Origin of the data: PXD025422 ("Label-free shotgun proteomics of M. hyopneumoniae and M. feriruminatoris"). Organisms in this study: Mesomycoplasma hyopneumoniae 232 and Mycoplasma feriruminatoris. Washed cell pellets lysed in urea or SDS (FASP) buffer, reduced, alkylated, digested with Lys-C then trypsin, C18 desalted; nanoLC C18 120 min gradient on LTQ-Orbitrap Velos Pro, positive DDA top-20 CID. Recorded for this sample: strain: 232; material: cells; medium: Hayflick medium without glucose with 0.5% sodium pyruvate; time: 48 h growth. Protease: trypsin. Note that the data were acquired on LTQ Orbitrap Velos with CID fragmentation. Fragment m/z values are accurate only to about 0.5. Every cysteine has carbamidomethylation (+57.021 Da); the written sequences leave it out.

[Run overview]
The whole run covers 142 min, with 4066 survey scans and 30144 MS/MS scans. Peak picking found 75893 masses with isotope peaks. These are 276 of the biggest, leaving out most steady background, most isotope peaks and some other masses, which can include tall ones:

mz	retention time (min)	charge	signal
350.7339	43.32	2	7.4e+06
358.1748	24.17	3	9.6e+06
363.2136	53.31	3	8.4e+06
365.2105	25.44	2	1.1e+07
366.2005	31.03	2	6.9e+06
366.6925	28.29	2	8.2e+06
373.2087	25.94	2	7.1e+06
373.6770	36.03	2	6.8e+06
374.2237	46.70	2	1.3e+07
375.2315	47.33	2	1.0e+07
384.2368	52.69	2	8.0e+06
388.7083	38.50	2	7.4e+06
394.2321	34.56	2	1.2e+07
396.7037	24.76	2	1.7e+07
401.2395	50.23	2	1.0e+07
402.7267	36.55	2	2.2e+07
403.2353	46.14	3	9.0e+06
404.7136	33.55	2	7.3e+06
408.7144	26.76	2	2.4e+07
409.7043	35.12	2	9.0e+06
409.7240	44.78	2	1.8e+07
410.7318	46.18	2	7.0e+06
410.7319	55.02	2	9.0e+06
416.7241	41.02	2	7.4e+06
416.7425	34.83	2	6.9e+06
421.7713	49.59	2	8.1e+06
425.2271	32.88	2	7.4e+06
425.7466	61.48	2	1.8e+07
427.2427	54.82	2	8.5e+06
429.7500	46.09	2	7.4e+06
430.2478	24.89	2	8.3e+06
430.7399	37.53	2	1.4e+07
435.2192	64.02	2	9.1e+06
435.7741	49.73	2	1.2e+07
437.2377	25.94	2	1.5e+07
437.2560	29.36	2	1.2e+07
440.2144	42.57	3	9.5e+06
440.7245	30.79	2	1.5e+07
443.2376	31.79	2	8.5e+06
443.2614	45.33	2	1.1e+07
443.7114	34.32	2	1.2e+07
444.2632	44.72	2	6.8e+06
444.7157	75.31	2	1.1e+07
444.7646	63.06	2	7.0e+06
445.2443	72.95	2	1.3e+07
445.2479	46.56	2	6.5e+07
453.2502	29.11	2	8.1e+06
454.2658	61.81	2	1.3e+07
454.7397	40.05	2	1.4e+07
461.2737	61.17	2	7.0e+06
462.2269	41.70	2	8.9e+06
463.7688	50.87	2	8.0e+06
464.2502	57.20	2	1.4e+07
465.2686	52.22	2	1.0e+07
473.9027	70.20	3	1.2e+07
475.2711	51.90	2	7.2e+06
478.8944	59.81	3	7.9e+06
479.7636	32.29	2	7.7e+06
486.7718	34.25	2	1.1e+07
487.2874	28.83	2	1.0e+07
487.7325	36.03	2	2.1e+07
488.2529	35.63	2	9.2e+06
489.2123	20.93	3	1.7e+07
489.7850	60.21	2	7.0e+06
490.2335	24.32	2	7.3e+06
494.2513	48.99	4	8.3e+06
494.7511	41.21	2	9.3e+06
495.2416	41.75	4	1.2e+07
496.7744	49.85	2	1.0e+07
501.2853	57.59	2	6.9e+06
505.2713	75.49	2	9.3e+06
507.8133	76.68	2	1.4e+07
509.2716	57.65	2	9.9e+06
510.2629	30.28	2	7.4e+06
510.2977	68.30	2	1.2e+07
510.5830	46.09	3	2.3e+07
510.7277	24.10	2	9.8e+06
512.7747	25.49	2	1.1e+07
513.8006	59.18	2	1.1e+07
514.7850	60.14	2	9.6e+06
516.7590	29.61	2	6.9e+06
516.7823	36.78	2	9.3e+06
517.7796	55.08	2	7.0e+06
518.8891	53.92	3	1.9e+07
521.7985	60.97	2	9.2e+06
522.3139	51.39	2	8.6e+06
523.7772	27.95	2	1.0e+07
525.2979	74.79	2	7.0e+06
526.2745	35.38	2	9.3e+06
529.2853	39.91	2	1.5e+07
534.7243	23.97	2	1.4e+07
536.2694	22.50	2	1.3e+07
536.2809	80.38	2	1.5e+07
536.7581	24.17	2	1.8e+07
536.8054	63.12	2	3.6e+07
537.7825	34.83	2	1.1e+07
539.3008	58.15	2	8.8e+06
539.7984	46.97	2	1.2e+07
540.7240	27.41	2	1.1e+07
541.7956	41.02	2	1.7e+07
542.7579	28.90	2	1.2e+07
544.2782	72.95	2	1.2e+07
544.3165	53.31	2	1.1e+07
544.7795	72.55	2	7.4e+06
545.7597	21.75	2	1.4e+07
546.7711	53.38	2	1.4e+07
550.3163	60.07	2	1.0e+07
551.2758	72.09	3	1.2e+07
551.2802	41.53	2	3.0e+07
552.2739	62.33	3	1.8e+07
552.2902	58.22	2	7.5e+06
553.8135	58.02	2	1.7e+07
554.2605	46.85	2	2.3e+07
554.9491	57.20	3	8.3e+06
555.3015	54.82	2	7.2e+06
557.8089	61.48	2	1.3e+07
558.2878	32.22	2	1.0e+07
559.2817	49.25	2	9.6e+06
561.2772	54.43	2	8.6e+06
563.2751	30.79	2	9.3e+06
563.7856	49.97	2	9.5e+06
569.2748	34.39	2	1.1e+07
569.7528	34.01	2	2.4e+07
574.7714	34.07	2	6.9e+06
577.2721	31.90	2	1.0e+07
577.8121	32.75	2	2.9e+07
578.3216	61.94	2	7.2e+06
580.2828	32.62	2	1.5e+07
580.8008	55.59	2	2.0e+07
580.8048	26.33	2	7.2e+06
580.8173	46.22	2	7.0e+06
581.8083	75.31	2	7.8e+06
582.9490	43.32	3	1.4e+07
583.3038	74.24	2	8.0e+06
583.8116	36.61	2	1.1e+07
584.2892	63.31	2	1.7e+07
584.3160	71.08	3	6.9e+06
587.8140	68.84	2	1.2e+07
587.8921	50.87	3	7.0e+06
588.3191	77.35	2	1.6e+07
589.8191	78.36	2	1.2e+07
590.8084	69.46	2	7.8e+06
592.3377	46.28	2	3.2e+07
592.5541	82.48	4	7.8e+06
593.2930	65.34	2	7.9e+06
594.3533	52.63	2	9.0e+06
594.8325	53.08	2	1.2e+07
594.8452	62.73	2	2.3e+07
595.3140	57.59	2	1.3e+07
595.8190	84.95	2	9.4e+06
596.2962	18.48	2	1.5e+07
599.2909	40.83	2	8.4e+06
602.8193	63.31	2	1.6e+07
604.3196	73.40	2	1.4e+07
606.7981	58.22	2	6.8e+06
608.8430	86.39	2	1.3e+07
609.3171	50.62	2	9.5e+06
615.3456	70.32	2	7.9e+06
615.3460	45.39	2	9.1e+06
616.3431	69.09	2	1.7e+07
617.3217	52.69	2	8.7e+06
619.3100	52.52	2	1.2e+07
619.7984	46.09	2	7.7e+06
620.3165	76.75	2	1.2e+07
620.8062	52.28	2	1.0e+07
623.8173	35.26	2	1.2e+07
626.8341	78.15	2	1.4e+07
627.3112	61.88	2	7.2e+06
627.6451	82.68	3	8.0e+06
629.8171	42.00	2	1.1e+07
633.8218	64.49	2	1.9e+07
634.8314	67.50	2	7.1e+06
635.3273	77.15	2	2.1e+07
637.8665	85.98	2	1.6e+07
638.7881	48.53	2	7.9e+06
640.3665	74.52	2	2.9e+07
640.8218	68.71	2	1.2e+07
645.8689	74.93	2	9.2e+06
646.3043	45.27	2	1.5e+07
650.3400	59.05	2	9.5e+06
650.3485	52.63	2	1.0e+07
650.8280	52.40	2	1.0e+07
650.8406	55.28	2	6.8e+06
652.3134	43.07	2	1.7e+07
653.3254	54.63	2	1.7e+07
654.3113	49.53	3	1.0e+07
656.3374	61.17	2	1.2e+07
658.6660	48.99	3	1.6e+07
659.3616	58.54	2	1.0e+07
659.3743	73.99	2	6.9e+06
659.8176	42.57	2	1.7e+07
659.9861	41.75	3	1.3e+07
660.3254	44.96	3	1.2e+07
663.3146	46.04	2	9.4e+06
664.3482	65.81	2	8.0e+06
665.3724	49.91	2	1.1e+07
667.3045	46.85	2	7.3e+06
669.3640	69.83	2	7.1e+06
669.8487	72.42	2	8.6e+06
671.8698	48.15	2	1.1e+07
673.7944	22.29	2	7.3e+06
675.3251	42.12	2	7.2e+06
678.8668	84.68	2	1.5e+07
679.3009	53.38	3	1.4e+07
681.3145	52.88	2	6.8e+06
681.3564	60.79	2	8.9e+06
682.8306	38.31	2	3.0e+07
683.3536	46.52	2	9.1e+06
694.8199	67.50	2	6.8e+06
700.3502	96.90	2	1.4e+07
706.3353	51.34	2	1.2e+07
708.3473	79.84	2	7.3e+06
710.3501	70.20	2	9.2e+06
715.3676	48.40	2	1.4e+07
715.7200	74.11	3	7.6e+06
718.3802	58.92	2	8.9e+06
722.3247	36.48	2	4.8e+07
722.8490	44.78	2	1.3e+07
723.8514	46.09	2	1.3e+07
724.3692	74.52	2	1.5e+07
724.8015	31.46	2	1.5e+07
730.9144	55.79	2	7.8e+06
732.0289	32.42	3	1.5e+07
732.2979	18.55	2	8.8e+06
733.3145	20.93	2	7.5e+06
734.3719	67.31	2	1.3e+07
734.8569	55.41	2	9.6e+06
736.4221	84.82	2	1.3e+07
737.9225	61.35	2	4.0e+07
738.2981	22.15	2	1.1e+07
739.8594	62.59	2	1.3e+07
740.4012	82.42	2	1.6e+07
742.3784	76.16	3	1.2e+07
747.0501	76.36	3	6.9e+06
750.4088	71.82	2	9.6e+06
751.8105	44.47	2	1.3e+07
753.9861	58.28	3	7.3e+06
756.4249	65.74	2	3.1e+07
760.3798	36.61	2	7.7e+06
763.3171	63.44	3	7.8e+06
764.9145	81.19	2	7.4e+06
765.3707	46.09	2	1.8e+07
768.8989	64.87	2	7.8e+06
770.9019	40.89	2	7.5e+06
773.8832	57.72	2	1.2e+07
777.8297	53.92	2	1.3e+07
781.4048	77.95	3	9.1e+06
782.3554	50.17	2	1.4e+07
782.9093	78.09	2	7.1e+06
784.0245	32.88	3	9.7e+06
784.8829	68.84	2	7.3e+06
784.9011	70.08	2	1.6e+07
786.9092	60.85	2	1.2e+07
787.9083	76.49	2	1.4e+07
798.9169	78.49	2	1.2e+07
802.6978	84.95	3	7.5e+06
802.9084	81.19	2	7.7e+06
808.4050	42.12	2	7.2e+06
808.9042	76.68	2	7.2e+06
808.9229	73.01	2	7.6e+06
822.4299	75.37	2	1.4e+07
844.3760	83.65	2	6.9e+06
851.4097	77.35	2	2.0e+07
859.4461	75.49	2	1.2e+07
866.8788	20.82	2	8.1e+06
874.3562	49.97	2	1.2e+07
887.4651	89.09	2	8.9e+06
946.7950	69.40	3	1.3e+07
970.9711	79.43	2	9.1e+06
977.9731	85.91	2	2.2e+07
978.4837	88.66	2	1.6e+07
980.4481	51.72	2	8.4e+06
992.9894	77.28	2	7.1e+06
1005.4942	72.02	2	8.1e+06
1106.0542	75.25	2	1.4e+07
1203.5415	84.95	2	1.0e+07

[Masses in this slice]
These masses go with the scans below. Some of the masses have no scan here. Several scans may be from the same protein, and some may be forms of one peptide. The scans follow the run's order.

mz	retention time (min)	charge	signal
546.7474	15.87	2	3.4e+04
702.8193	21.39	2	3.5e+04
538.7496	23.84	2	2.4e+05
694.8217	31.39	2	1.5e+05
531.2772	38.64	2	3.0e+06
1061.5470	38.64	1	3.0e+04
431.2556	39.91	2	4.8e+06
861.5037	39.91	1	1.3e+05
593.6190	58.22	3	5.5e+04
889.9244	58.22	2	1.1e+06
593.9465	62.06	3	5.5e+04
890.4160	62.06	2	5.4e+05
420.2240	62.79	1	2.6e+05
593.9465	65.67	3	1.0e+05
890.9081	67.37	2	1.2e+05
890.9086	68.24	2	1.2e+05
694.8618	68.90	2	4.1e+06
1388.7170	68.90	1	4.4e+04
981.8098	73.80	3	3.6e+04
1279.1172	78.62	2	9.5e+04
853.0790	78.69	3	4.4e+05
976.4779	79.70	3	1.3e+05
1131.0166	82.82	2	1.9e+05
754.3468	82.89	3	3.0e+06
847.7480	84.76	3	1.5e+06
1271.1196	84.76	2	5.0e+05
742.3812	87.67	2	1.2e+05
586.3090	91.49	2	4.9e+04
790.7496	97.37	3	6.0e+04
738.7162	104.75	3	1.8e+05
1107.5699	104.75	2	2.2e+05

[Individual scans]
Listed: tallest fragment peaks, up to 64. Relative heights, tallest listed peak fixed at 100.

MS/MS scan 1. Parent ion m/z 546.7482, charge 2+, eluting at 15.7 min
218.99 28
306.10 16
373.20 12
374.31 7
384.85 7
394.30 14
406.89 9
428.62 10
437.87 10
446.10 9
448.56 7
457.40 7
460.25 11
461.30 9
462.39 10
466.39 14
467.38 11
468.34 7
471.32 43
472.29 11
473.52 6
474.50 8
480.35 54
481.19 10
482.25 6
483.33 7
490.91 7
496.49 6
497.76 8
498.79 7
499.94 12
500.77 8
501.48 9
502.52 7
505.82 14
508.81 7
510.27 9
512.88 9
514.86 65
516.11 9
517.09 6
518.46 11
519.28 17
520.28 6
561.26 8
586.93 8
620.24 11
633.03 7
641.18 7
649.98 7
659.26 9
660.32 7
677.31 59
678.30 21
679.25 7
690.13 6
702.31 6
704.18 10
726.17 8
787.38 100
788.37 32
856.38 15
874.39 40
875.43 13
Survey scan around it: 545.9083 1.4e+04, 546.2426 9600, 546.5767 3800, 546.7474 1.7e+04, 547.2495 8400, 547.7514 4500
Best hit: M(+15.99)ASPETSPEK
Conf.: high, 99%
Lower-ranked matches: none in contention
Explained peaks:
ion	m/z
b2+	218.99
b3+	306.10
y3+	373.20
y7++	394.30
y8++	437.87
y4+	460.25
y5+	561.26
b7-H2O+	702.31
y7+	787.38
y7+ isotope	788.37
y8-H2O+	856.38
y8+	874.39
y8+ isotope	875.43

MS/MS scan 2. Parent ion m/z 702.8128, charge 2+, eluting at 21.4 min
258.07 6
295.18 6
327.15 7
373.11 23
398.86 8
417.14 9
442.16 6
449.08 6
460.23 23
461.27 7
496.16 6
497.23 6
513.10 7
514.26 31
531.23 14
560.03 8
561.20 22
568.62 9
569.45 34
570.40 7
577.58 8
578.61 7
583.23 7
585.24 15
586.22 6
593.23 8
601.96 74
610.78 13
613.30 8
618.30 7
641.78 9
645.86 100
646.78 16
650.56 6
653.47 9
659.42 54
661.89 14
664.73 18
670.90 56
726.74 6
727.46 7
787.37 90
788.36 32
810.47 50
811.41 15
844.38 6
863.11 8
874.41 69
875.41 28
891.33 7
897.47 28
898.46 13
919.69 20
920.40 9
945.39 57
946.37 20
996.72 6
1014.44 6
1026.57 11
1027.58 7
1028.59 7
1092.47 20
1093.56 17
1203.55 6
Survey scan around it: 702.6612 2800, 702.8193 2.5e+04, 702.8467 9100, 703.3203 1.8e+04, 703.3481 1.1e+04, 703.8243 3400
Against scan 1, this peptide measures about 312.13 Da heavier. Shared peaks include that scan's y3+, y5+, y7+ and y8+. Moved by the same mass: scan 1's b2+ to 531.23 (b5+ here), b3+ to 618.30 (b6+ here).
Best hit: SPQM(+15.99)ASPETSPEK
Conf.: fairly high, 90%
Lower-ranked matches: none in contention
Explained peaks:
ion	m/z
y2-H2O+	258.07
b3-H2O+	295.18
y3+	373.11
y4+ or b4+	460.23
b5-H2O+	513.10
b5-NH3+	514.26
b5+	531.23
y5+	561.20
y11-H2O++	601.96
y11++	610.78
b6+	618.30
y12++	659.42
y7+	787.37
y7+ isotope	788.36
b8+	844.38
y8+	874.41
y8+ isotope	875.41
y9+ or b9+	945.39
b10-H2O+	1014.44
y10+	1092.47
y10+ isotope	1093.56
y11-NH3+	1203.55

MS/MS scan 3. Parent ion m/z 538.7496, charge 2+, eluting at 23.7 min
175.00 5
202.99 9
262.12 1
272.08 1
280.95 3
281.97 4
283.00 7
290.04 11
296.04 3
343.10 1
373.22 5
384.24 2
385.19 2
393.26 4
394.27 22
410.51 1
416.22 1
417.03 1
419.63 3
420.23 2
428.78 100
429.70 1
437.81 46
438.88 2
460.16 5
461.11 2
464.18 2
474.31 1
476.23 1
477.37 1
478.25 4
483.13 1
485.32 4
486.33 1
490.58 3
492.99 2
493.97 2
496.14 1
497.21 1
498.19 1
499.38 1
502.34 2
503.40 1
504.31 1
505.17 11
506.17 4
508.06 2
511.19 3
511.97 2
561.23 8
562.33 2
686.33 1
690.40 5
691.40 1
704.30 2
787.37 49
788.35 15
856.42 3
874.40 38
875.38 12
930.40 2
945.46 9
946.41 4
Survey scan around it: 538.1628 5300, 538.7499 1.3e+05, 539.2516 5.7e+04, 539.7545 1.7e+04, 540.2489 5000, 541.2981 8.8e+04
Against scan 1, the neutral mass is about 16.00 Da lighter. Shared peaks include that scan's y3+, y4+, y5+, y7+, y7++, y8+ and y8++. Moved by the same mass: scan 1's b2+ to 202.99, b3+ to 290.04.
Best hit: MASPETSPEK
Conf.: high, 99%
Lower-ranked matches: none in contention
Explained peaks:
ion	m/z
a2+	175.00
b2+	202.99
b3+	290.04
y3+	373.22
y7++	394.27
y8-H2O++	428.78
y8++	437.81
y4+	460.16
y4+ isotope	461.11
y5+	561.23
y5+ isotope	562.33
y6+	690.40
y6+ isotope	691.40
y7+	787.37
y7+ isotope	788.35
y8-H2O+	856.42
y8+	874.40
y8+ isotope	875.38
y9+	945.46
y9+ isotope	946.41

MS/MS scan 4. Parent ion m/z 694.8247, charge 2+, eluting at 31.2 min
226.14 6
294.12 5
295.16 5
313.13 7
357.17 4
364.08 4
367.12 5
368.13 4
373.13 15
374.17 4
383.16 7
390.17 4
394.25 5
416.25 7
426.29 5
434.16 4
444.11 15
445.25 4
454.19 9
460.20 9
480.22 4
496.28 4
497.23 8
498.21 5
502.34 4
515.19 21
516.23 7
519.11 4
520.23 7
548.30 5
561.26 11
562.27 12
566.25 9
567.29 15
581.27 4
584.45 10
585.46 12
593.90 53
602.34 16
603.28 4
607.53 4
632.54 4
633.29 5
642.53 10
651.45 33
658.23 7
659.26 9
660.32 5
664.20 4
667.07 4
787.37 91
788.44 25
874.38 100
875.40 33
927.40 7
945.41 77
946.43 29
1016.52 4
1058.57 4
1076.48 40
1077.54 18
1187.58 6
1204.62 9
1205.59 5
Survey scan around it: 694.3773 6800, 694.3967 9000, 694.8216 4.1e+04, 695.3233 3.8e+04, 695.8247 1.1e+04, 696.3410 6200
Relative to scan 2, the neutral mass is about 15.98 Da lighter. The peaks in common include scan 2's y3+, y5+, y7+ and y8+. Moved by the same mass, divided by the ion's charge: scan 2's b5+ to 515.19, b6+ to 602.34, y10+ to 1076.48, y12++ to 651.45.
Best hit: SPQMASPETSPEK
Conf.: high, 99%
Lower-ranked matches: none in contention
Explained peaks:
ion	m/z
b3-H2O+	295.16
b3+	313.13
y3+	373.13
y3+ isotope	374.17
y7++	394.25
a4+	416.25
b4-H2O+	426.29
b4+	444.11
b4+ isotope	445.25
y4+	460.20
b5-H2O+	497.23
b5+	515.19
b5+ isotope	516.23
y5+	561.26
y11-H2O++	593.90
b6+	602.34
b6+ isotope	603.28
y12++	651.45
y7+	787.37
y7+ isotope	788.44
y8+	874.38
y8+ isotope	875.40
y9-H2O+	927.40
y9+	945.41
y9+ isotope	946.43
b10+	1016.52
y10+	1076.48
y10+ isotope	1077.54
y11-NH3+	1187.58
y11+	1204.62
y11+ isotope	1205.59

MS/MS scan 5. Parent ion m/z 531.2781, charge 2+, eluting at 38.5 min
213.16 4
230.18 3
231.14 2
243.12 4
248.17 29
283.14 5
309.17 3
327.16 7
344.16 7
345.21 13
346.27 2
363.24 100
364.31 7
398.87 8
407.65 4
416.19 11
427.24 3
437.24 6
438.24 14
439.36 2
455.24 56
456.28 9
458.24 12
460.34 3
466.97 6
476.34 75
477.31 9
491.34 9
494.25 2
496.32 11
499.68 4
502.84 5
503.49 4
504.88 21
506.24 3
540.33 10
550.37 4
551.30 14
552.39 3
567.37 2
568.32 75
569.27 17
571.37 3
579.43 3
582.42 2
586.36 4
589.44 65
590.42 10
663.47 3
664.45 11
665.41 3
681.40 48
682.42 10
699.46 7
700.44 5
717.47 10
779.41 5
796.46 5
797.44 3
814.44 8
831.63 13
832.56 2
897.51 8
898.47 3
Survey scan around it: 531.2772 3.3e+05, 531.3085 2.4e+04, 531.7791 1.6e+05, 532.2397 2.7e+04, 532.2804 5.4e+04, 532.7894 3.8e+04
Best hit: ETNQLLDTK
Conf.: high, 99%
Lower-ranked matches: none in contention
Explained peaks:
ion	m/z
b2-H2O+	213.16
y2+	248.17
b3-H2O+	327.16
b3+	345.21
y3+	363.24
y3+ isotope	364.31
y7++	416.19
b4-H2O+	455.24
y4+	476.34
y4+ isotope	477.31
b5-H2O+	568.32
y5-H2O+	571.37
b5+	586.36
y5+	589.44
y5+ isotope	590.42
b6-H2O+	681.40
y6+	717.47
b7-H2O+	796.46
y7+	831.63
y7+ isotope	832.56
b8-H2O+	897.51

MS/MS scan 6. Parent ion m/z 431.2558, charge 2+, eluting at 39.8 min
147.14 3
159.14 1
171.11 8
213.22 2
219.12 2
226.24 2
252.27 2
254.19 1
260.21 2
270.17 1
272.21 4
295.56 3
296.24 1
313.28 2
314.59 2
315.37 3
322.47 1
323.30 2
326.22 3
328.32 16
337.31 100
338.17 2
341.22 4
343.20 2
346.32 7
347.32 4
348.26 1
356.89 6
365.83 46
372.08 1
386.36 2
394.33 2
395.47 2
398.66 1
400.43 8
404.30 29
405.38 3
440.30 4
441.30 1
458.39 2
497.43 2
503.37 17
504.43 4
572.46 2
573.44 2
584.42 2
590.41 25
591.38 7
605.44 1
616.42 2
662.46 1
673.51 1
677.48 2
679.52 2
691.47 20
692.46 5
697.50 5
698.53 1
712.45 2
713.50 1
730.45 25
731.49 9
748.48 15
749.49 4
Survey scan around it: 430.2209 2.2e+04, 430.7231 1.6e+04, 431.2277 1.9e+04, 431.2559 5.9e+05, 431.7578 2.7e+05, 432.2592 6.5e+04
Best hit: LGTSVGSLK
Conf.: high, 99%
Lower-ranked matches: none in contention
Explained peaks:
ion	m/z
y1+	147.14
b2+	171.11
y2+	260.21
b3+	272.21
y7-H2O++	337.31
b4-H2O+	341.22
y7++	346.32
y3+	347.32
y8-H2O++	365.83
y4+	404.30
y4+ isotope	405.38
b5-H2O+	440.30
b5-H2O+ isotope	441.30
b5+	458.39
y5+	503.37
y5+ isotope	504.43
b7-H2O+	584.42
y6+	590.41
y6+ isotope	591.38
y7+	691.47
y7+ isotope	692.46
b8-H2O+	697.50
b8-H2O+ isotope	698.53
y8-H2O+	730.45
y8+	748.48
y8+ isotope	749.49

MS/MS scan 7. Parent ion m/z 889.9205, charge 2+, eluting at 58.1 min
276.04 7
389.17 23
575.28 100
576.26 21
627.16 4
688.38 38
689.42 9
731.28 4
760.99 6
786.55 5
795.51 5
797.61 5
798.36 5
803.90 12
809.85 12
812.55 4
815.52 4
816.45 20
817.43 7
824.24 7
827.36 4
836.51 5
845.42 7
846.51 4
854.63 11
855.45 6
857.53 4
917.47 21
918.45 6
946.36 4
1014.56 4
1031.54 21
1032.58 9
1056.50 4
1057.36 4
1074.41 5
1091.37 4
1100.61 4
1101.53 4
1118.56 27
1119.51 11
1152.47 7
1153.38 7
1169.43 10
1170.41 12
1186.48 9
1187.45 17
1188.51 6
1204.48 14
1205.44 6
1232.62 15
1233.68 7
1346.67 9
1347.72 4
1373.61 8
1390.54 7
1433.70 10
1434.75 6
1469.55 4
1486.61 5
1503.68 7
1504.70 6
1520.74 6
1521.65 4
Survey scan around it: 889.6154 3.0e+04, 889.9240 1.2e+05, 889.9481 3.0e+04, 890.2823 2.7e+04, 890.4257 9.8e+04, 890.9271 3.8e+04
Best hit: NGSSSNNSNTQIWITR
Conf.: high, 99%
Lower-ranked matches: none in contention
Explained peaks:
ion	m/z
y2+	276.04
y3+	389.17
y4+	575.28
y4+ isotope	576.26
y5+	688.38
y5+ isotope	689.42
b8-NH3+	731.28
y13++	760.99
y6+	816.45
y6+ isotope	817.43
y7+	917.47
y7+ isotope	918.45
b10-NH3+	946.36
y8-NH3+	1014.56
y8+	1031.54
y8+ isotope	1032.58
b11-NH3+	1074.41
b11+	1091.37
y9-H2O+	1100.61
y9-NH3+	1101.53
y9+	1118.56
y9+ isotope	1119.51
b12-H2O+	1186.48
b12-NH3+	1187.45
b12-NH3+ isotope	1188.51
b12+	1204.48
b12+ isotope	1205.44
y10+	1232.62
y10+ isotope	1233.68
y11+	1346.67
y11+ isotope	1347.72
b13-NH3+	1373.61
b13+	1390.54
y12+	1433.70
y12+ isotope	1434.75
b14-NH3+	1486.61
y13+	1520.74
y13+ isotope	1521.65

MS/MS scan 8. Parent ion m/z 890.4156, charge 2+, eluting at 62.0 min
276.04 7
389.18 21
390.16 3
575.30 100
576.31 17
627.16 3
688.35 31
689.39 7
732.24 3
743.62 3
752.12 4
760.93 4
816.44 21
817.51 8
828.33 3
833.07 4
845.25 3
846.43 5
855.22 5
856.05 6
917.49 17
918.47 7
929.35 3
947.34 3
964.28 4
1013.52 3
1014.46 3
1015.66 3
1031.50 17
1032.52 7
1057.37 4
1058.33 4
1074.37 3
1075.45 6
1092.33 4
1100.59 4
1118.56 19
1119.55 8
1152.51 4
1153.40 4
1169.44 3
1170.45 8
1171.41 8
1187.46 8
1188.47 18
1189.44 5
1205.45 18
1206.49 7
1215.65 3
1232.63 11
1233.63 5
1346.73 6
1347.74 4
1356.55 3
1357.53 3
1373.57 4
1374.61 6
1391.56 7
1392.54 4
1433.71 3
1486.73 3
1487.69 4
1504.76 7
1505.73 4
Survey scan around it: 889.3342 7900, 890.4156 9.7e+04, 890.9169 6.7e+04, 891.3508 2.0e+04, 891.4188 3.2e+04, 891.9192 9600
Relative to scan 7, the neutral mass is about 0.99 Da heavier. Shared peaks include scan 7's y6+, y7+, y8+, y9+, y10+, y11+, y12+ and y13++.
Best hit: N(+0.98)GSSSNNSNTQIWITR
Conf.: fairly high, 95%
Lower-ranked matches: none in contention
Explained peaks:
ion	m/z
y2+	276.04
y3+	389.18
y3+ isotope	390.16
y4+	575.30
y4+ isotope	576.31
y5+	688.35
y5+ isotope	689.39
b8-NH3+	732.24
y13++	760.93
y6+	816.44
y6+ isotope	817.51
y15++	833.07
b9-H2O+	845.25
y7+	917.49
y7+ isotope	918.47
b10-NH3+	947.34
b10+	964.28
y8-H2O+	1013.52
y8-NH3+	1014.46
y8+	1031.50
y8+ isotope	1032.52
b11-H2O+	1074.37
b11-NH3+	1075.45
b11+	1092.33
y9-H2O+	1100.59
y9+	1118.56
y9+ isotope	1119.55
b12-H2O+	1187.46
b12-NH3+	1188.47
b12-NH3+ isotope	1189.44
b12+	1205.45
b12+ isotope	1206.49
y10-NH3+	1215.65
y10+	1232.63
y10+ isotope	1233.63
y11+	1346.73
y11+ isotope	1347.74
b13-H2O+	1373.57
b13-NH3+	1374.61
b13+	1391.56
b13+ isotope	1392.54
y12+	1433.71
b14-H2O+	1486.73
b14-NH3+	1487.69
b14+	1504.76
b14+ isotope	1505.73

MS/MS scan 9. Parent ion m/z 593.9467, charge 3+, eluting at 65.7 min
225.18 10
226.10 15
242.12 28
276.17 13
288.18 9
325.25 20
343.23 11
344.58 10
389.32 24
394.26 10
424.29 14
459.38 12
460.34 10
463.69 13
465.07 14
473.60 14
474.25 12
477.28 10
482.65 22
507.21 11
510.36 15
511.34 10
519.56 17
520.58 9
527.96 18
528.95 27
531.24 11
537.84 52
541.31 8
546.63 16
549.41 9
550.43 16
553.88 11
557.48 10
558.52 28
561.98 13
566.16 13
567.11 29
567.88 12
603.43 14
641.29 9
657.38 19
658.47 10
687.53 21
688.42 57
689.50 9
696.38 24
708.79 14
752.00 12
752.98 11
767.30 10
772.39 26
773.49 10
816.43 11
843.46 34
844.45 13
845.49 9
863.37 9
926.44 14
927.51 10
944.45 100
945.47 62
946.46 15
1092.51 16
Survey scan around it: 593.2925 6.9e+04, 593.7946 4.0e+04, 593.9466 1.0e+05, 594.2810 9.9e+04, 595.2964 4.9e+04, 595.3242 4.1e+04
The same neutral mass as scan 8, at another charge, but 4 min later. Shared peaks include scan 8's b11+, y2+, y3+, y5+ and y6+.
Best hit: N(+0.98)GSSSNNSNTQIWITR
Conf.: medium, 70%
Lower-ranked matches: NGSSSN(+0.98)NSNTQIWITR - very low, 10%; another sequence or form - very low, 20%
The site of the modification is ambiguous.
Explained peaks (first sequence):
ion	m/z
b3-H2O+	242.12
y2+	276.17
y3+	389.32
b10++	482.65
b6-NH3+	531.24
b11-H2O++	537.84
b12++	603.43
y5+	688.42
y5+ isotope	689.50
b13++	696.38
y6+	816.43
b9+	863.37
b11+	1092.51

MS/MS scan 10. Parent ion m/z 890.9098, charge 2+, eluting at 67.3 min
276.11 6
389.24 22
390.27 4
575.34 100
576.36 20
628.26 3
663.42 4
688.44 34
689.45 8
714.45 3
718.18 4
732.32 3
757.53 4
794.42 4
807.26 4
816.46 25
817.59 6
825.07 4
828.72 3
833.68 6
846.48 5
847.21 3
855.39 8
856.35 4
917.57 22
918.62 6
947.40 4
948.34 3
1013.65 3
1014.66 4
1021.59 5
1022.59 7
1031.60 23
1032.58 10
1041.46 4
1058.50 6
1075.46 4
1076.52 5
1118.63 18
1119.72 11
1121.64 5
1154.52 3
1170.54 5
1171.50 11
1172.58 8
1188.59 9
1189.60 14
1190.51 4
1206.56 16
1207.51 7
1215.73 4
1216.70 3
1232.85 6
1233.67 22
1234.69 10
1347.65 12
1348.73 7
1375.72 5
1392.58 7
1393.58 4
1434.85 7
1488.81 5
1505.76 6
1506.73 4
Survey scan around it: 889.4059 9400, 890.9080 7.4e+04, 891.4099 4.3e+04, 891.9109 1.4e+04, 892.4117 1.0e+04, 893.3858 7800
Compared with scan 8, the neutral mass is about 0.99 Da heavier. The peaks in common include that scan's y2+, y3+, y4+, y5+, y6+, y7+, y8+ and y9+.
Best hit: N(+0.98)GSSSNN(+0.98)SNTQIWITR
Conf.: medium, 65%
Lower-ranked matches: N(+0.98)GSSSN(+0.98)NSNTQIWITR - very low, 25%
The site of the modification is ambiguous.
Explained peaks (first sequence):
ion	m/z
y2+	276.11
y3+	389.24
y3+ isotope	390.27
y4+	575.34
y4+ isotope	576.36
y5+	688.44
y5+ isotope	689.45
b8-H2O+	732.32
y6+	816.46
y6+ isotope	817.59
b9-NH3+	847.21
y7+	917.57
y7+ isotope	918.62
b10-H2O+	947.40
y8-H2O+	1013.65
y8-NH3+	1014.66
y8+	1031.60
y8+ isotope	1032.58
b11-H2O+	1075.46
b11-NH3+	1076.52
y9+	1118.63
y9+ isotope	1119.72
b12-H2O+	1188.59
b12-NH3+	1189.60
b12-NH3+ isotope	1190.51
b12+	1206.56
b12+ isotope	1207.51
y10-H2O+	1215.73
y10+	1233.67
y10+ isotope	1234.69
y11+	1347.65
y11+ isotope	1348.73
b13-NH3+	1375.72
b13+	1392.58
b13+ isotope	1393.58
y12+	1434.85
b14+	1505.76
b14+ isotope	1506.73

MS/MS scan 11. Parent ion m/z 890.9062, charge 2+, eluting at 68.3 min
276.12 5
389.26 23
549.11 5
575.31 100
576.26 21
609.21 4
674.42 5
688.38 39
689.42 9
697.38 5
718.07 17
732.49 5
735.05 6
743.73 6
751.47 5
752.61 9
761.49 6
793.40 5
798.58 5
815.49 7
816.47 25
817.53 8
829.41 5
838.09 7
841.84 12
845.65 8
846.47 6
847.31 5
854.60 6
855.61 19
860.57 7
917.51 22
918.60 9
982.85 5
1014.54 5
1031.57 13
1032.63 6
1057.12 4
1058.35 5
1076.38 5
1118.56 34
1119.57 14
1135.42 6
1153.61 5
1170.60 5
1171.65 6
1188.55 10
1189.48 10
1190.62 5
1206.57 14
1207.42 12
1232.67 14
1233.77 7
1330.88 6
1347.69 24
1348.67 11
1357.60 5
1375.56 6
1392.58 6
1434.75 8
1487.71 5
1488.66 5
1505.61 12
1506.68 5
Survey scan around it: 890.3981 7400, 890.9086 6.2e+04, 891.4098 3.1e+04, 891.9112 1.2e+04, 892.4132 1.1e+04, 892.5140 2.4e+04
Relative to scan 8, this peptide measures about 0.98 Da heavier. Recurring here: scan 8's y3+, y4+, y5+, y6+, y7+, y8+, y9+ and y10+.
Best hit: N(+0.98)GSSSN(+0.98)NSNTQIWITR
Conf.: fairly high, 90%
Lower-ranked matches: N(+0.98)GSSSNN(+0.98)SNTQIWITR - very low, 5%
The site of the modification is ambiguous.
Explained peaks (first sequence):
ion	m/z
y2+	276.12
y3+	389.26
b6+	549.11
y4+	575.31
y4+ isotope	576.26
y11++	674.42
y5+	688.38
y5+ isotope	689.42
y12++	718.07
y13-H2O++	752.61
y13++	761.49
y6+	816.47
y6+ isotope	817.53
y7+	917.51
y7+ isotope	918.60
y8-NH3+	1014.54
y8+	1031.57
y8+ isotope	1032.63
b11-NH3+	1076.38
y9+	1118.56
y9+ isotope	1119.57
b12-H2O+	1188.55
b12+	1206.57
b12+ isotope	1207.42
y10+	1232.67
y10+ isotope	1233.77
y11+	1347.69
y11+ isotope	1348.67
b13-NH3+	1375.56
b13+	1392.58
y12+	1434.75
b14-H2O+	1487.71
b14+	1505.61
b14+ isotope	1506.68

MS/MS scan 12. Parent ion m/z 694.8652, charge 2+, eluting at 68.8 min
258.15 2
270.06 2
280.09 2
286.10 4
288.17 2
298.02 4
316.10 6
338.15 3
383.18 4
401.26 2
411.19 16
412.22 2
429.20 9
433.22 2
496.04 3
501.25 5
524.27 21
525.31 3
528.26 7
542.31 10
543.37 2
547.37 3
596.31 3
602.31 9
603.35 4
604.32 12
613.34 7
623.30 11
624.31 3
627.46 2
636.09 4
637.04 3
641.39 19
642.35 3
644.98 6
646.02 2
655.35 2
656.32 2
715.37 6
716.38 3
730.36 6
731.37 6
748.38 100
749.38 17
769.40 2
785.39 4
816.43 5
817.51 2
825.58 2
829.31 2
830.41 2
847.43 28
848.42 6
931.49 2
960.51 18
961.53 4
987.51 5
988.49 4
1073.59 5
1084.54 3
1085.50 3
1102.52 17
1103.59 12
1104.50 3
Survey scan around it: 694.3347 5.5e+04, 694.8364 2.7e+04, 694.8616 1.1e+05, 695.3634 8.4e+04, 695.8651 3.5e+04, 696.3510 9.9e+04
Best hit: EWILVGSGNNATK
Conf.: high, 99%
Lower-ranked matches: none in contention
Explained peaks:
ion	m/z
a2+	288.17
b2+	316.10
a3+	401.26
b3-H2O+	411.19
b3+	429.20
y4+	433.22
b4-H2O+	524.27
b4+	542.31
b4+ isotope	543.37
y5+	547.37
y6+	604.32
a5+	613.34
b5-H2O+	623.30
b5-H2O+ isotope	624.31
b5+	641.39
b5+ isotope	642.35
y8-H2O+	730.36
y8+	748.38
y8+ isotope	749.38
b7+	785.39
y9+	847.43
y9+ isotope	848.42
y10+	960.51
y10+ isotope	961.53
y11+	1073.59

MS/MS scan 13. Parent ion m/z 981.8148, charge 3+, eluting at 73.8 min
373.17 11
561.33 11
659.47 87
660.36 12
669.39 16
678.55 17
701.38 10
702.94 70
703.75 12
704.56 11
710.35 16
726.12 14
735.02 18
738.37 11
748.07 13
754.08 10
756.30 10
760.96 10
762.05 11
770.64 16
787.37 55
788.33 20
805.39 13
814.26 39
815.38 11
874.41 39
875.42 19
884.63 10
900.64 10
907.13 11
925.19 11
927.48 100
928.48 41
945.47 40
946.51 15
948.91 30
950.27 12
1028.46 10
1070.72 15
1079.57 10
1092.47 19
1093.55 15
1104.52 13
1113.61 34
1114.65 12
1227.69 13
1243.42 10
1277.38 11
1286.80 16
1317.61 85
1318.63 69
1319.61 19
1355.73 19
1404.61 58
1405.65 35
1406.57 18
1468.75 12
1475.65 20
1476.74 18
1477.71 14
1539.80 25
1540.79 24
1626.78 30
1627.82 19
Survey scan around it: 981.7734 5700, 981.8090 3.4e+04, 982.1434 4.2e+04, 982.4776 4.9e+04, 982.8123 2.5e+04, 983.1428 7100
Compared with scan 2, this peptide measures about 1538.81 Da heavier. Shared peaks include scan 2's y3+, y5+, y7+, y8+, y10+ and y12++.
Best hit: TEREGQLIWNQLASPQM(+15.99)ASPETSPEK
Conf.: high, 99%
Lower-ranked matches: none in contention
Explained peaks:
ion	m/z
y3+	373.17
y5+	561.33
y12++	659.47
b11++	678.55
b6+	701.38
y13++	702.94
b12++	735.02
y14++	738.37
b13++	770.64
y7+	787.37
y7+ isotope	788.33
b14-NH3++ or b14-H2O++	805.39
b14++ or b7+	814.26
y8+	874.41
y8+ isotope	875.42
b8+	927.48
b8+ isotope	928.48
y9+	945.47
y9+ isotope	946.51
y10+	1092.47
y10+ isotope	1093.55
b9+	1113.61
b9+ isotope	1114.65
b10+	1227.69
y12+	1317.61
y12+ isotope	1318.63
b11+	1355.73
y13+	1404.61
y13+ isotope	1405.65
b12+	1468.75
y14+	1475.65
y14+ isotope	1476.74
b13+	1539.80
b13+ isotope	1540.79
b14+	1626.78
b14+ isotope	1627.82

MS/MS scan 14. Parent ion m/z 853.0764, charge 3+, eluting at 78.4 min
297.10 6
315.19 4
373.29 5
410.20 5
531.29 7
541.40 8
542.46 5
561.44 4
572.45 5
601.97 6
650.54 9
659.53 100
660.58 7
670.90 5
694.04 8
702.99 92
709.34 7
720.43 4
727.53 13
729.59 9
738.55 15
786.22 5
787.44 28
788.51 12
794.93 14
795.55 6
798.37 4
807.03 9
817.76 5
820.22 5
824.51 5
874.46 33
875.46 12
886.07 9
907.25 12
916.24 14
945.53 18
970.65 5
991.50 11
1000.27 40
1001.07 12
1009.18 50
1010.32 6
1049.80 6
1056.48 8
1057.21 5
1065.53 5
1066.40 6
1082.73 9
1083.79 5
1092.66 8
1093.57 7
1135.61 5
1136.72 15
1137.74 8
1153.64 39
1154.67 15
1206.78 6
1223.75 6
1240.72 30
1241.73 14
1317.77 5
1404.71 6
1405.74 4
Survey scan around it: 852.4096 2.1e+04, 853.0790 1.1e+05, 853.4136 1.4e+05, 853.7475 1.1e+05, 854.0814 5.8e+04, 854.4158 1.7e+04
Against scan 13, this peptide measures about 386.22 Da lighter. Recurring here: scan 13's y8+, y9+, y10+, y12+, y12++, y13+, y13++ and y14++. Moved by the same mass: scan 13's b6+ to 315.19 (b3+ here), b8+ to 541.40 (b5+ here), b9+ to 727.53 (b6+ here), b12+ to 1082.73 (b9+ here), b13+ to 1153.64 (b10+ here).
Best hit: EGQLIWNQLASPQM(+15.99)ASPETSPEK
Conf.: high, 99%
Lower-ranked matches: none in contention
Explained peaks:
ion	m/z
b3-H2O+	297.10
b3+	315.19
y3+	373.29
b4-H2O+	410.20
b5+	541.40
y5+	561.44
y11-H2O++	601.97
y12-H2O++	650.54
y12++	659.53
y13-H2O++	694.04
y13++	702.99
b6-H2O+	709.34
b6+	727.53
y14-H2O++	729.59
y14++	738.55
y7+	787.44
y7+ isotope	788.51
y15++	794.93
b14++	807.03
b7-NH3+	824.51
y8+	874.46
y8+ isotope	875.46
b16++	886.07
y17++	916.24
y9+	945.53
y18-H2O++	1000.27
y18++	1009.18
b19++	1049.80
b9+	1082.73
b9+ isotope	1083.79
y10+	1092.66
y10+ isotope	1093.57
b10-H2O+	1135.61
b10-NH3+	1136.72
b10-NH3+ isotope	1137.74
b10+	1153.64
b10+ isotope	1154.67
b11+	1240.72
b11+ isotope	1241.73
y12+	1317.77
y13+	1404.71
y13+ isotope	1405.74

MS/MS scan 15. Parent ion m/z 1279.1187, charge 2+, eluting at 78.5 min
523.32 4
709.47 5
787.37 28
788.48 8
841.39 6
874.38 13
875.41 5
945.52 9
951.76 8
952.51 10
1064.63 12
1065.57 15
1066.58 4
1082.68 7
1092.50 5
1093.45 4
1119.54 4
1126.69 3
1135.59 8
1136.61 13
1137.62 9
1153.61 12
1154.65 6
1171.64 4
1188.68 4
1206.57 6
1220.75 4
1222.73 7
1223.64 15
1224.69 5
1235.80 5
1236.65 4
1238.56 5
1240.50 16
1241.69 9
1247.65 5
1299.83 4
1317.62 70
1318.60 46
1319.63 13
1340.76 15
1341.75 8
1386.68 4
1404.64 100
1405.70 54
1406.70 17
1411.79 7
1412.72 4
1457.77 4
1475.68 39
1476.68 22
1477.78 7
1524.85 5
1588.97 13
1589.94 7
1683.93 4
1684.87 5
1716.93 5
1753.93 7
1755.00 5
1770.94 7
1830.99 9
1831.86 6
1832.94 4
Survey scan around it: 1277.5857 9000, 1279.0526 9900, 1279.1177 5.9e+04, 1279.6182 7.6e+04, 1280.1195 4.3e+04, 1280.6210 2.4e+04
Same neutral mass as scan 14, at another charge and at about the same time. The peaks in common include scan 14's b10+, b11+, y7+, y8+, y9+, y10+, y12+ and y13+.
Best hit: EGQLIWNQLASPQM(+15.99)ASPETSPEK
Conf.: high, 99%
Lower-ranked matches: none in contention
Explained peaks:
ion	m/z
b5-H2O+	523.32
b6-H2O+	709.47
y7+	787.37
y7+ isotope	788.48
b7+	841.39
y8+	874.38
y8+ isotope	875.41
y9+	945.52
b8-NH3+	952.51
b9-H2O+	1064.63
b9-NH3+	1065.57
b9-NH3+ isotope	1066.58
b9+	1082.68
y10+	1092.50
y10+ isotope	1093.45
b10-H2O+	1135.59
b10-NH3+	1136.61
b10-NH3+ isotope	1137.62
b10+	1153.61
b10+ isotope	1154.65
b11-H2O+	1222.73
b11-NH3+	1223.64
b11-NH3+ isotope	1224.69
b11+	1240.50
b11+ isotope	1241.69
y12+	1317.62
y12+ isotope	1318.60
y13-H2O+	1386.68
y13+	1404.64
y13+ isotope	1405.70
y14-H2O+	1457.77
y14+	1475.68
y14+ isotope	1476.68
b15+	1683.93
y16+	1716.93
b16-NH3+	1753.93
b16-NH3+ isotope	1755.00
b16+	1770.94
y17+	1830.99
y17+ isotope	1831.86

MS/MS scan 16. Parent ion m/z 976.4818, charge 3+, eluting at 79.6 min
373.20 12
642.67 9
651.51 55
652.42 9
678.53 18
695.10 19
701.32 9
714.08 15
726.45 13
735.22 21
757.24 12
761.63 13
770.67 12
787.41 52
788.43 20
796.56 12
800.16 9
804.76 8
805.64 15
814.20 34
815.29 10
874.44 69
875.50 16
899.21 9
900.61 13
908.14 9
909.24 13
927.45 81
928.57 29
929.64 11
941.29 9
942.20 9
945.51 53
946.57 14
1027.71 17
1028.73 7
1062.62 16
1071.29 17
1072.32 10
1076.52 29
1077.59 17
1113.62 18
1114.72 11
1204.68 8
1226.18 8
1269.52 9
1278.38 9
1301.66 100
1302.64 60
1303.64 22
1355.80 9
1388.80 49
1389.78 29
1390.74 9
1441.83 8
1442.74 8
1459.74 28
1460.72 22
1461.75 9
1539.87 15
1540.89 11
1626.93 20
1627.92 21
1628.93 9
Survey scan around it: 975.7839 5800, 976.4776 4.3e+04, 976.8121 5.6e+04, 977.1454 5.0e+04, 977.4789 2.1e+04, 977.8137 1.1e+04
Relative to scan 13, the neutral mass is about 16.00 Da lighter. The peaks in common include that scan's b12++, b13+, b13++, b14+, y3+, y7+, y8+ and y9+. Shifted by that mass, divided by the ion's charge: scan 13's y10+ to 1076.52, y12+ to 1301.66, y12++ to 651.51, y13+ to 1388.80, y13++ to 695.10.
Best hit: TEREGQLIWNQLASPQMASPETSPEK
Conf.: high, 99%
Lower-ranked matches: none in contention
Explained peaks:
ion	m/z
y3+	373.20
y12++	651.51
b11++	678.53
y13++	695.10
b6+	701.32
b12++	735.22
b13-H2O++	761.63
b13++	770.67
y7+	787.41
y7+ isotope	788.43
b14++	814.20
y8+	874.44
y8+ isotope	875.50
y17++	908.14
b8+	927.45
b8+ isotope	928.57
y9+	945.51
y9+ isotope	946.57
b18++	1027.71
b19++	1071.29
y10+	1076.52
y10+ isotope	1077.59
b9+	1113.62
b9+ isotope	1114.72
y11+	1204.68
b23++	1278.38
y12+	1301.66
y12+ isotope	1302.64
b11+	1355.80
y13+	1388.80
y13+ isotope	1389.78
y14-NH3+	1442.74
y14+	1459.74
y14+ isotope	1460.72
b13+	1539.87
b13+ isotope	1540.89
b14+	1626.93
b14+ isotope	1627.92

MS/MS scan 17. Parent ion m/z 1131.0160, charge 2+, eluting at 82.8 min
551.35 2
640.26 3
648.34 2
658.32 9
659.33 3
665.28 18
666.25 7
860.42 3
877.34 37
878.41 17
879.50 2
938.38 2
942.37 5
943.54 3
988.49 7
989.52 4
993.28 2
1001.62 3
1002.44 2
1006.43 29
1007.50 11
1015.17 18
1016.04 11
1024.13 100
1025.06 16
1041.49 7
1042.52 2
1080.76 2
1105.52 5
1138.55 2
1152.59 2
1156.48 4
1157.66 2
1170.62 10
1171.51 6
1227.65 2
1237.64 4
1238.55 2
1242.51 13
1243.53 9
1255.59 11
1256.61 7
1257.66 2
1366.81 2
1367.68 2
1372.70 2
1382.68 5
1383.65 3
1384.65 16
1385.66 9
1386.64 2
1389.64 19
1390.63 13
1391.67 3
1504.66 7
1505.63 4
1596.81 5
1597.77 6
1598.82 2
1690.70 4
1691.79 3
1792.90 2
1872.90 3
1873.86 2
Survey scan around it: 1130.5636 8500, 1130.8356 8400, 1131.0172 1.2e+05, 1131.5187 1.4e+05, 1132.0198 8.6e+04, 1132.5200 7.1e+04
Best hit: TLPGTTWDFHVEPDNFNDR
Conf.: high, 99%
Lower-ranked matches: none in contention
Explained peaks:
ion	m/z
y5-NH3+	648.34
y5+	665.28
y5+ isotope	666.25
y7-NH3+	860.42
y7+	877.34
y7+ isotope	878.41
y8-H2O+	988.49
y8-H2O+ isotope	989.52
y8+	1006.43
y8+ isotope	1007.50
y17-H2O++	1015.17
y17++	1024.13
y9+	1105.52
b10-H2O+	1138.55
b10+	1156.48
b10+ isotope	1157.66
a11+	1227.65
b11-H2O+	1237.64
y10+	1242.51
y10+ isotope	1243.53
b11+	1255.59
b11+ isotope	1256.61
y11-NH3+	1372.70
b12+	1384.65
b12+ isotope	1385.66
y11+	1389.64
y11+ isotope	1390.63
y12+	1504.66
y12+ isotope	1505.63
b14+	1596.81
b14+ isotope	1597.77
y13+	1690.70
y13+ isotope	1691.79

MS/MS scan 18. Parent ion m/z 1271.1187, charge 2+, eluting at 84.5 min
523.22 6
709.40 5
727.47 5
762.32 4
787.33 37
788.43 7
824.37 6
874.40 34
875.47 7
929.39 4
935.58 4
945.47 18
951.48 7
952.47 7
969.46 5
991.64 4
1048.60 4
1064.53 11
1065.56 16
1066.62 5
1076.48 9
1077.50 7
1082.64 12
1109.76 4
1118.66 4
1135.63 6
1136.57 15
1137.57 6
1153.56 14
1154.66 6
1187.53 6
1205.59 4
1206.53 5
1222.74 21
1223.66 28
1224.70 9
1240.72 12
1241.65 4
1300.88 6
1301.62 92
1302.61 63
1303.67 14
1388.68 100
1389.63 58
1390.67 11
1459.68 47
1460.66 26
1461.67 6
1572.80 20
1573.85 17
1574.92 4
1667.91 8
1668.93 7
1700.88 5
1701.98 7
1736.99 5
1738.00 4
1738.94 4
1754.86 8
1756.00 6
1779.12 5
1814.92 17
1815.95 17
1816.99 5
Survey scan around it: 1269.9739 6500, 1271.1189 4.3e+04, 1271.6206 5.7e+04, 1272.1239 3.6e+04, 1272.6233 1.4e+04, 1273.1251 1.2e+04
Against scan 14, this peptide measures about 15.98 Da lighter. Shared peaks include that scan's b6+, b9+, b10+, b11+, y7+, y8+ and y9+. Moved by the same mass: that scan's y10+ to 1076.48, y12+ to 1301.62, y13+ to 1388.68.
Best hit: EGQLIWNQLASPQMASPETSPEK
Conf.: high, 99%
Lower-ranked matches: none in contention
Explained peaks:
ion	m/z
b5-H2O+	523.22
b6-H2O+	709.40
b6+	727.47
y7+	787.33
y7+ isotope	788.43
b7-NH3+	824.37
y8+	874.40
y8+ isotope	875.47
y9+	945.47
b8-H2O+	951.48
b8-NH3+	952.47
b8+	969.46
b9-H2O+	1064.53
b9-NH3+	1065.56
b9-NH3+ isotope	1066.62
y10+	1076.48
y10+ isotope	1077.50
b9+	1082.64
b10-H2O+	1135.63
b10-NH3+	1136.57
b10-NH3+ isotope	1137.57
b10+	1153.56
b10+ isotope	1154.66
y11-NH3+	1187.53
y22++	1206.53
b11-H2O+	1222.74
b11-NH3+	1223.66
b11-NH3+ isotope	1224.70
b11+	1240.72
b11+ isotope	1241.65
y12+	1301.62
y12+ isotope	1302.61
y13+	1388.68
y13+ isotope	1389.63
y14+	1459.68
y14+ isotope	1460.66
y15+	1572.80
y15+ isotope	1573.85
b15+	1667.91
b15+ isotope	1668.93
y16+	1700.88
b16-H2O+	1736.99
b16-H2O+ isotope	1738.00
b16+	1754.86
b16+ isotope	1756.00
y17+	1814.92
y17+ isotope	1815.95

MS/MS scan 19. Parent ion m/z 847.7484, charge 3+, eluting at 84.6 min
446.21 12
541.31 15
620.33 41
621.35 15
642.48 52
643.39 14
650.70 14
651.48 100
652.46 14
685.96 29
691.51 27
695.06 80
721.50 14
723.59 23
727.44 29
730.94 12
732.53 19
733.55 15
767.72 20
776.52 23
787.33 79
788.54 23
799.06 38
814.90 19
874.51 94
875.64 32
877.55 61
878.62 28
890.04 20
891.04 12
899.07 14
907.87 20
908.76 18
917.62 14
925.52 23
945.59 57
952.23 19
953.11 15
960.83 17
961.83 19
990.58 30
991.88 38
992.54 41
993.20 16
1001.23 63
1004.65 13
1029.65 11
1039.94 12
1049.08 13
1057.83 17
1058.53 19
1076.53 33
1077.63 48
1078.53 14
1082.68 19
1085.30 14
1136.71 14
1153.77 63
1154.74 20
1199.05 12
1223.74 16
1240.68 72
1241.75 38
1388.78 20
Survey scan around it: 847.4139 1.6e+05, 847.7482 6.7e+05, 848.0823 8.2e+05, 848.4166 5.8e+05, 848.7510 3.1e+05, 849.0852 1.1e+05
Same neutral mass as scan 18, at another charge and at about the same time. The peaks in common include scan 18's b6+, b9+, b10+, b11+, y8+, y9+, y10+ and y13+.
Best hit: EGQLIWNQLASPQMASPETSPEK
Conf.: fairly high, 90%
Lower-ranked matches: none in contention
Explained peaks:
ion	m/z
b5+	541.31
y12++	651.48
y13++	695.06
y14-H2O++	721.50
b6+	727.44
y7+ or y15++	787.33
b14++	799.06
y8+	874.51
y8+ isotope	875.64
y17++	907.87
b17-H2O++	917.62
y9+	945.59
y18++	1001.23
y19++	1057.83
y10-H2O+	1058.53
y10+	1076.53
b9+	1082.68
b20++	1085.30
b10+	1153.77
b10+ isotope	1154.74
b11+	1240.68
b11+ isotope	1241.75
y13+	1388.78

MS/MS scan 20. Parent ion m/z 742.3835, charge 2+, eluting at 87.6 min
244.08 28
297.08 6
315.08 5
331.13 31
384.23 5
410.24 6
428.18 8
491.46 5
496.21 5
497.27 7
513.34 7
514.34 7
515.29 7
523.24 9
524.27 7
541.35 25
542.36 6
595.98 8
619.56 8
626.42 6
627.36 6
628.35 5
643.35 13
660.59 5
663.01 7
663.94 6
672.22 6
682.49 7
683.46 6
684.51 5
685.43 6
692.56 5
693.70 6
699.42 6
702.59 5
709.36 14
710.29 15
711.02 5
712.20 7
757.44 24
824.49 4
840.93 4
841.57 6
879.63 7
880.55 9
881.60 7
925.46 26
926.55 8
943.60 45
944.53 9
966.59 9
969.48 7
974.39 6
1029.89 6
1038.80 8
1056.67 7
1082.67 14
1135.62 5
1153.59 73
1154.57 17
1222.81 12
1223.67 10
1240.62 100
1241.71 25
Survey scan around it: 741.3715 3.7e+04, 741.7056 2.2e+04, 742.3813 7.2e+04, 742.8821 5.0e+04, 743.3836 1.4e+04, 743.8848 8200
Compared with scan 18, the neutral mass is about 1057.47 Da lighter. Recurring here: that scan's b8+, b9+, b10+ and b11+. Moved by the same mass: scan 18's y12+ to 244.08 (y2+ here), y13+ to 331.13 (y3+ here), y15+ to 515.29 (y5+ here), y16+ to 643.35 (y6+ here), y17+ to 757.44 (y7+ here).
Best hit: EGQLIWNQLASPQ
Conf.: high, 99%
Lower-ranked matches: none in contention
Explained peaks:
ion	m/z
y2+	244.08
b3-H2O+	297.08
b3+	315.08
y3+	331.13
y4-H2O+	384.23
b4-H2O+	410.24
b4+	428.18
y5-H2O+	497.27
a5+	513.34
y5+	515.29
b5-H2O+	523.24
b5+	541.35
b5+ isotope	542.36
y6+	643.35
a6+	699.42
b6-H2O+	709.36
b6-NH3+	710.29
y7+	757.44
b7-NH3+	824.49
y8-H2O+	925.46
y8-H2O+ isotope	926.55
y8+	943.60
y8+ isotope	944.53
b8+	969.48
y9+	1056.67
b9+	1082.67
b10-H2O+	1135.62
b10+	1153.59
b10+ isotope	1154.57
b11+	1240.62
b11+ isotope	1241.71

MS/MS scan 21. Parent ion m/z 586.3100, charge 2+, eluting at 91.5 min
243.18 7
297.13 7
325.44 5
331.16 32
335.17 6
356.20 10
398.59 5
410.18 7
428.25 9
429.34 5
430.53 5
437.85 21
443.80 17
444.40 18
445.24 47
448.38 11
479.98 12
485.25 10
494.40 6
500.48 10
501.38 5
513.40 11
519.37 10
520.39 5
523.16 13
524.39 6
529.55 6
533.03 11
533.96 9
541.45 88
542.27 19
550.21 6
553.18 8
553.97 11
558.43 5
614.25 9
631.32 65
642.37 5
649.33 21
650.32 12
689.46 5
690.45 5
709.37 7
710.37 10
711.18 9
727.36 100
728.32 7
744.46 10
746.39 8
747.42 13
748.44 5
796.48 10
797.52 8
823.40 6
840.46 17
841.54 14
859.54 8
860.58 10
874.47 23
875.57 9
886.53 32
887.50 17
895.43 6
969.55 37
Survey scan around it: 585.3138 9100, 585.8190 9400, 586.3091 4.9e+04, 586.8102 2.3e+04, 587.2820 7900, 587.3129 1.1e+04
Compared with scan 20, the neutral mass is about 312.15 Da lighter. Shared peaks include scan 20's b4+, b5+ and b8+. Shifted by that mass: scan 20's y6+ to 331.16 (y3+ here), y7+ to 445.24 (y4+ here), y8+ to 631.32 (y5+ here), y9+ to 744.46 (y6+ here).
Best hit: EGQLIWNQLA
Conf.: high, 99%
Lower-ranked matches: none in contention
Explained peaks:
ion	m/z
b3-H2O+	297.13
y3+	331.16
b4-H2O+	410.18
b4+	428.25
y4+	445.24
b5+	541.45
b5+ isotope	542.27
y5-NH3+	614.25
y5+	631.32
b6-H2O+	709.37
b6-NH3+	710.37
b6+	727.36
b6+ isotope	728.32
y6+	744.46
b7-H2O+	823.40
y7-NH3+	840.46
b8+	969.55

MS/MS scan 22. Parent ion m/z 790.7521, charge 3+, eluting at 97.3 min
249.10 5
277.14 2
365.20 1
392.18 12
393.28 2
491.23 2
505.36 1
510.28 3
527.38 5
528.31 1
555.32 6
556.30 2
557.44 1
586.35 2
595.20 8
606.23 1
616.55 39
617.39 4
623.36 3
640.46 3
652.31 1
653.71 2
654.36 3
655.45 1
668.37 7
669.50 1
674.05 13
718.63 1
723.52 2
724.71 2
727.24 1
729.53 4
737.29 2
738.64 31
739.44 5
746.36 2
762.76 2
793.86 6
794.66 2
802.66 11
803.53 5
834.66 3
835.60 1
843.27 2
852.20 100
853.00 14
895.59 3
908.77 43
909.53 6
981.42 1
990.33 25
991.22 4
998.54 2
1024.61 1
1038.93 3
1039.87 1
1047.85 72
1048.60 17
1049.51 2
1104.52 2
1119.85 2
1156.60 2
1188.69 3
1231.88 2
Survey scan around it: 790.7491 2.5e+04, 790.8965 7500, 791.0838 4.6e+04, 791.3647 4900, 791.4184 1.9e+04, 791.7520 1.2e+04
Best hit: YIDYLVQEDPVLLVDYTRR
Conf.: high, 99%
Lower-ranked matches: none in contention
Explained peaks:
ion	m/z
a2+	249.10
b2+	277.14
b3+	392.18
b3+ isotope	393.28
b4+	555.32
b4+ isotope	556.30
y4+	595.20
y10++	616.55
y11++	674.05
y12-H2O++	729.53
y12++	738.64
y13++	802.66
y14++	852.20
b7+	895.59
y15++	908.77
y16++	990.33
y17++	1047.85

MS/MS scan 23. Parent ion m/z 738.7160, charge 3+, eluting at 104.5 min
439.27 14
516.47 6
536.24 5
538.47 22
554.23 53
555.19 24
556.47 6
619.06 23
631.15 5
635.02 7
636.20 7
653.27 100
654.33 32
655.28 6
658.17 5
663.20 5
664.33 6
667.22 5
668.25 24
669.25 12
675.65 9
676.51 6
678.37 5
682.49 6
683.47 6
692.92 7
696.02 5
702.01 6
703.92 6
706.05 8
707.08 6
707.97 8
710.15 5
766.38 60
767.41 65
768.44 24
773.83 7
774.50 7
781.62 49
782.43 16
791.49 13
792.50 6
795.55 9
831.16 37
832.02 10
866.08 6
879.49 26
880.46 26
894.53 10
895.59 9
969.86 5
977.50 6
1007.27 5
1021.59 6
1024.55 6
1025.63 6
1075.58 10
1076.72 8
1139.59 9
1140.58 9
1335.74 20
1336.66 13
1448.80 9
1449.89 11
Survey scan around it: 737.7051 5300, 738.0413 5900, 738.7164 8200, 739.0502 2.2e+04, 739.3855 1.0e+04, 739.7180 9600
Relative to scan 22, this peptide measures about 156.11 Da lighter. Moved by the same mass, divided by the ion's charge: scan 22's y4+ to 439.27 (y3+ here), y10++ to 538.47 (y9++ here), y14++ to 773.83 (y13++ here).
Best hit: YIDYLVQEDPVLLVDYTR
Conf.: high, 99%
Lower-ranked matches: none in contention
Explained peaks:
ion	m/z
y3+	439.27
y4-H2O+	536.24
y9++	538.47
y4+	554.23
b10++	619.06
y5+	653.27
y5+ isotope	654.33
b5+ or b11++	668.25
y6+	766.38
b6+	767.41
b6+ isotope	768.44
y13++	773.83
b13++	781.62
b14++	831.16
y7+	879.49
b8+	1024.55
y9+	1075.58
y9+ isotope	1076.72
b9+	1139.59
b11+	1335.74
b11+ isotope	1336.66
b12+	1448.80

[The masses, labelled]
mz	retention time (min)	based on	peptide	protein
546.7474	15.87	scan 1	M(+15.99)ASPETSPEK	mhp683
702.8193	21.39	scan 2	SPQM(+15.99)ASPETSPEK	mhp683
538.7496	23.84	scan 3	MASPETSPEK	mhp683
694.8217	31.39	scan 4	SPQMASPETSPEK	mhp683
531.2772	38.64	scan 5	ETNQLLDTK	mhp683
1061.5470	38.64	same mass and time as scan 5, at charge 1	ETNQLLDTK	mhp683
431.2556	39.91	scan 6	LGTSVGSLK	mhp683
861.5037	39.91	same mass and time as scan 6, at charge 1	LGTSVGSLK	mhp683
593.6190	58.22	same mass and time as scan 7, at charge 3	NGSSSNNSNTQIWITR	mhp683
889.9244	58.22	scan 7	NGSSSNNSNTQIWITR	mhp683
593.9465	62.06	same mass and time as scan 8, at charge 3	N(+0.98)GSSSNNSNTQIWITR	mhp683
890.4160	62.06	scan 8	N(+0.98)GSSSNNSNTQIWITR	mhp683
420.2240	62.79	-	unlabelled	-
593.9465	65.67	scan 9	N(+0.98)GSSSNNSNTQIWITR (uncertain)	mhp683, if the peptide is right
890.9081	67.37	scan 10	N(+0.98)GSSSNN(+0.98)SNTQIWITR (site uncertain)	mhp683
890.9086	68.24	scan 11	N(+0.98)GSSSN(+0.98)NSNTQIWITR (site uncertain)	mhp683
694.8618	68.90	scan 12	EWILVGSGNNATK	mhp683
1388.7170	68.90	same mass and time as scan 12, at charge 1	EWILVGSGNNATK	mhp683
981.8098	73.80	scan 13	TEREGQLIWNQLASPQM(+15.99)ASPETSPEK	mhp683
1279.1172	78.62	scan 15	EGQLIWNQLASPQM(+15.99)ASPETSPEK	mhp683
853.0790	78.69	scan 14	EGQLIWNQLASPQM(+15.99)ASPETSPEK	mhp683
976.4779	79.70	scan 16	TEREGQLIWNQLASPQMASPETSPEK	mhp683
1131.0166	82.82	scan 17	TLPGTTWDFHVEPDNFNDR	mhp683
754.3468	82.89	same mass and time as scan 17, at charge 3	TLPGTTWDFHVEPDNFNDR	mhp683
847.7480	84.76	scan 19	EGQLIWNQLASPQMASPETSPEK	mhp683
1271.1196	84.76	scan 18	EGQLIWNQLASPQMASPETSPEK	mhp683
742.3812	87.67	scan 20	EGQLIWNQLASPQ	mhp683
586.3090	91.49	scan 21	EGQLIWNQLA	mhp683
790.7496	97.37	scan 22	YIDYLVQEDPVLLVDYTRR	mhp683
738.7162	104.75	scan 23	YIDYLVQEDPVLLVDYTR	mhp683
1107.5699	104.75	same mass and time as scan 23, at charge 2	YIDYLVQEDPVLLVDYTR	mhp683

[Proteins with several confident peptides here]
- Scans 1, 2, 3, 4, 5, 6, 7, 8, 10, 11, 12, 13, 14, 15, 16, 17, 18, 19, 20, 21, 22 and 23: 13 peptides of PB1 domain-containing protein (mhp683, Q5ZZM4, Mesomycoplasma hyopneumoniae). These scans cover residues 765-773, 796-814, 854-872, 877-902 and 959-996 of its 1194 residues. Scan 9 may belong here too.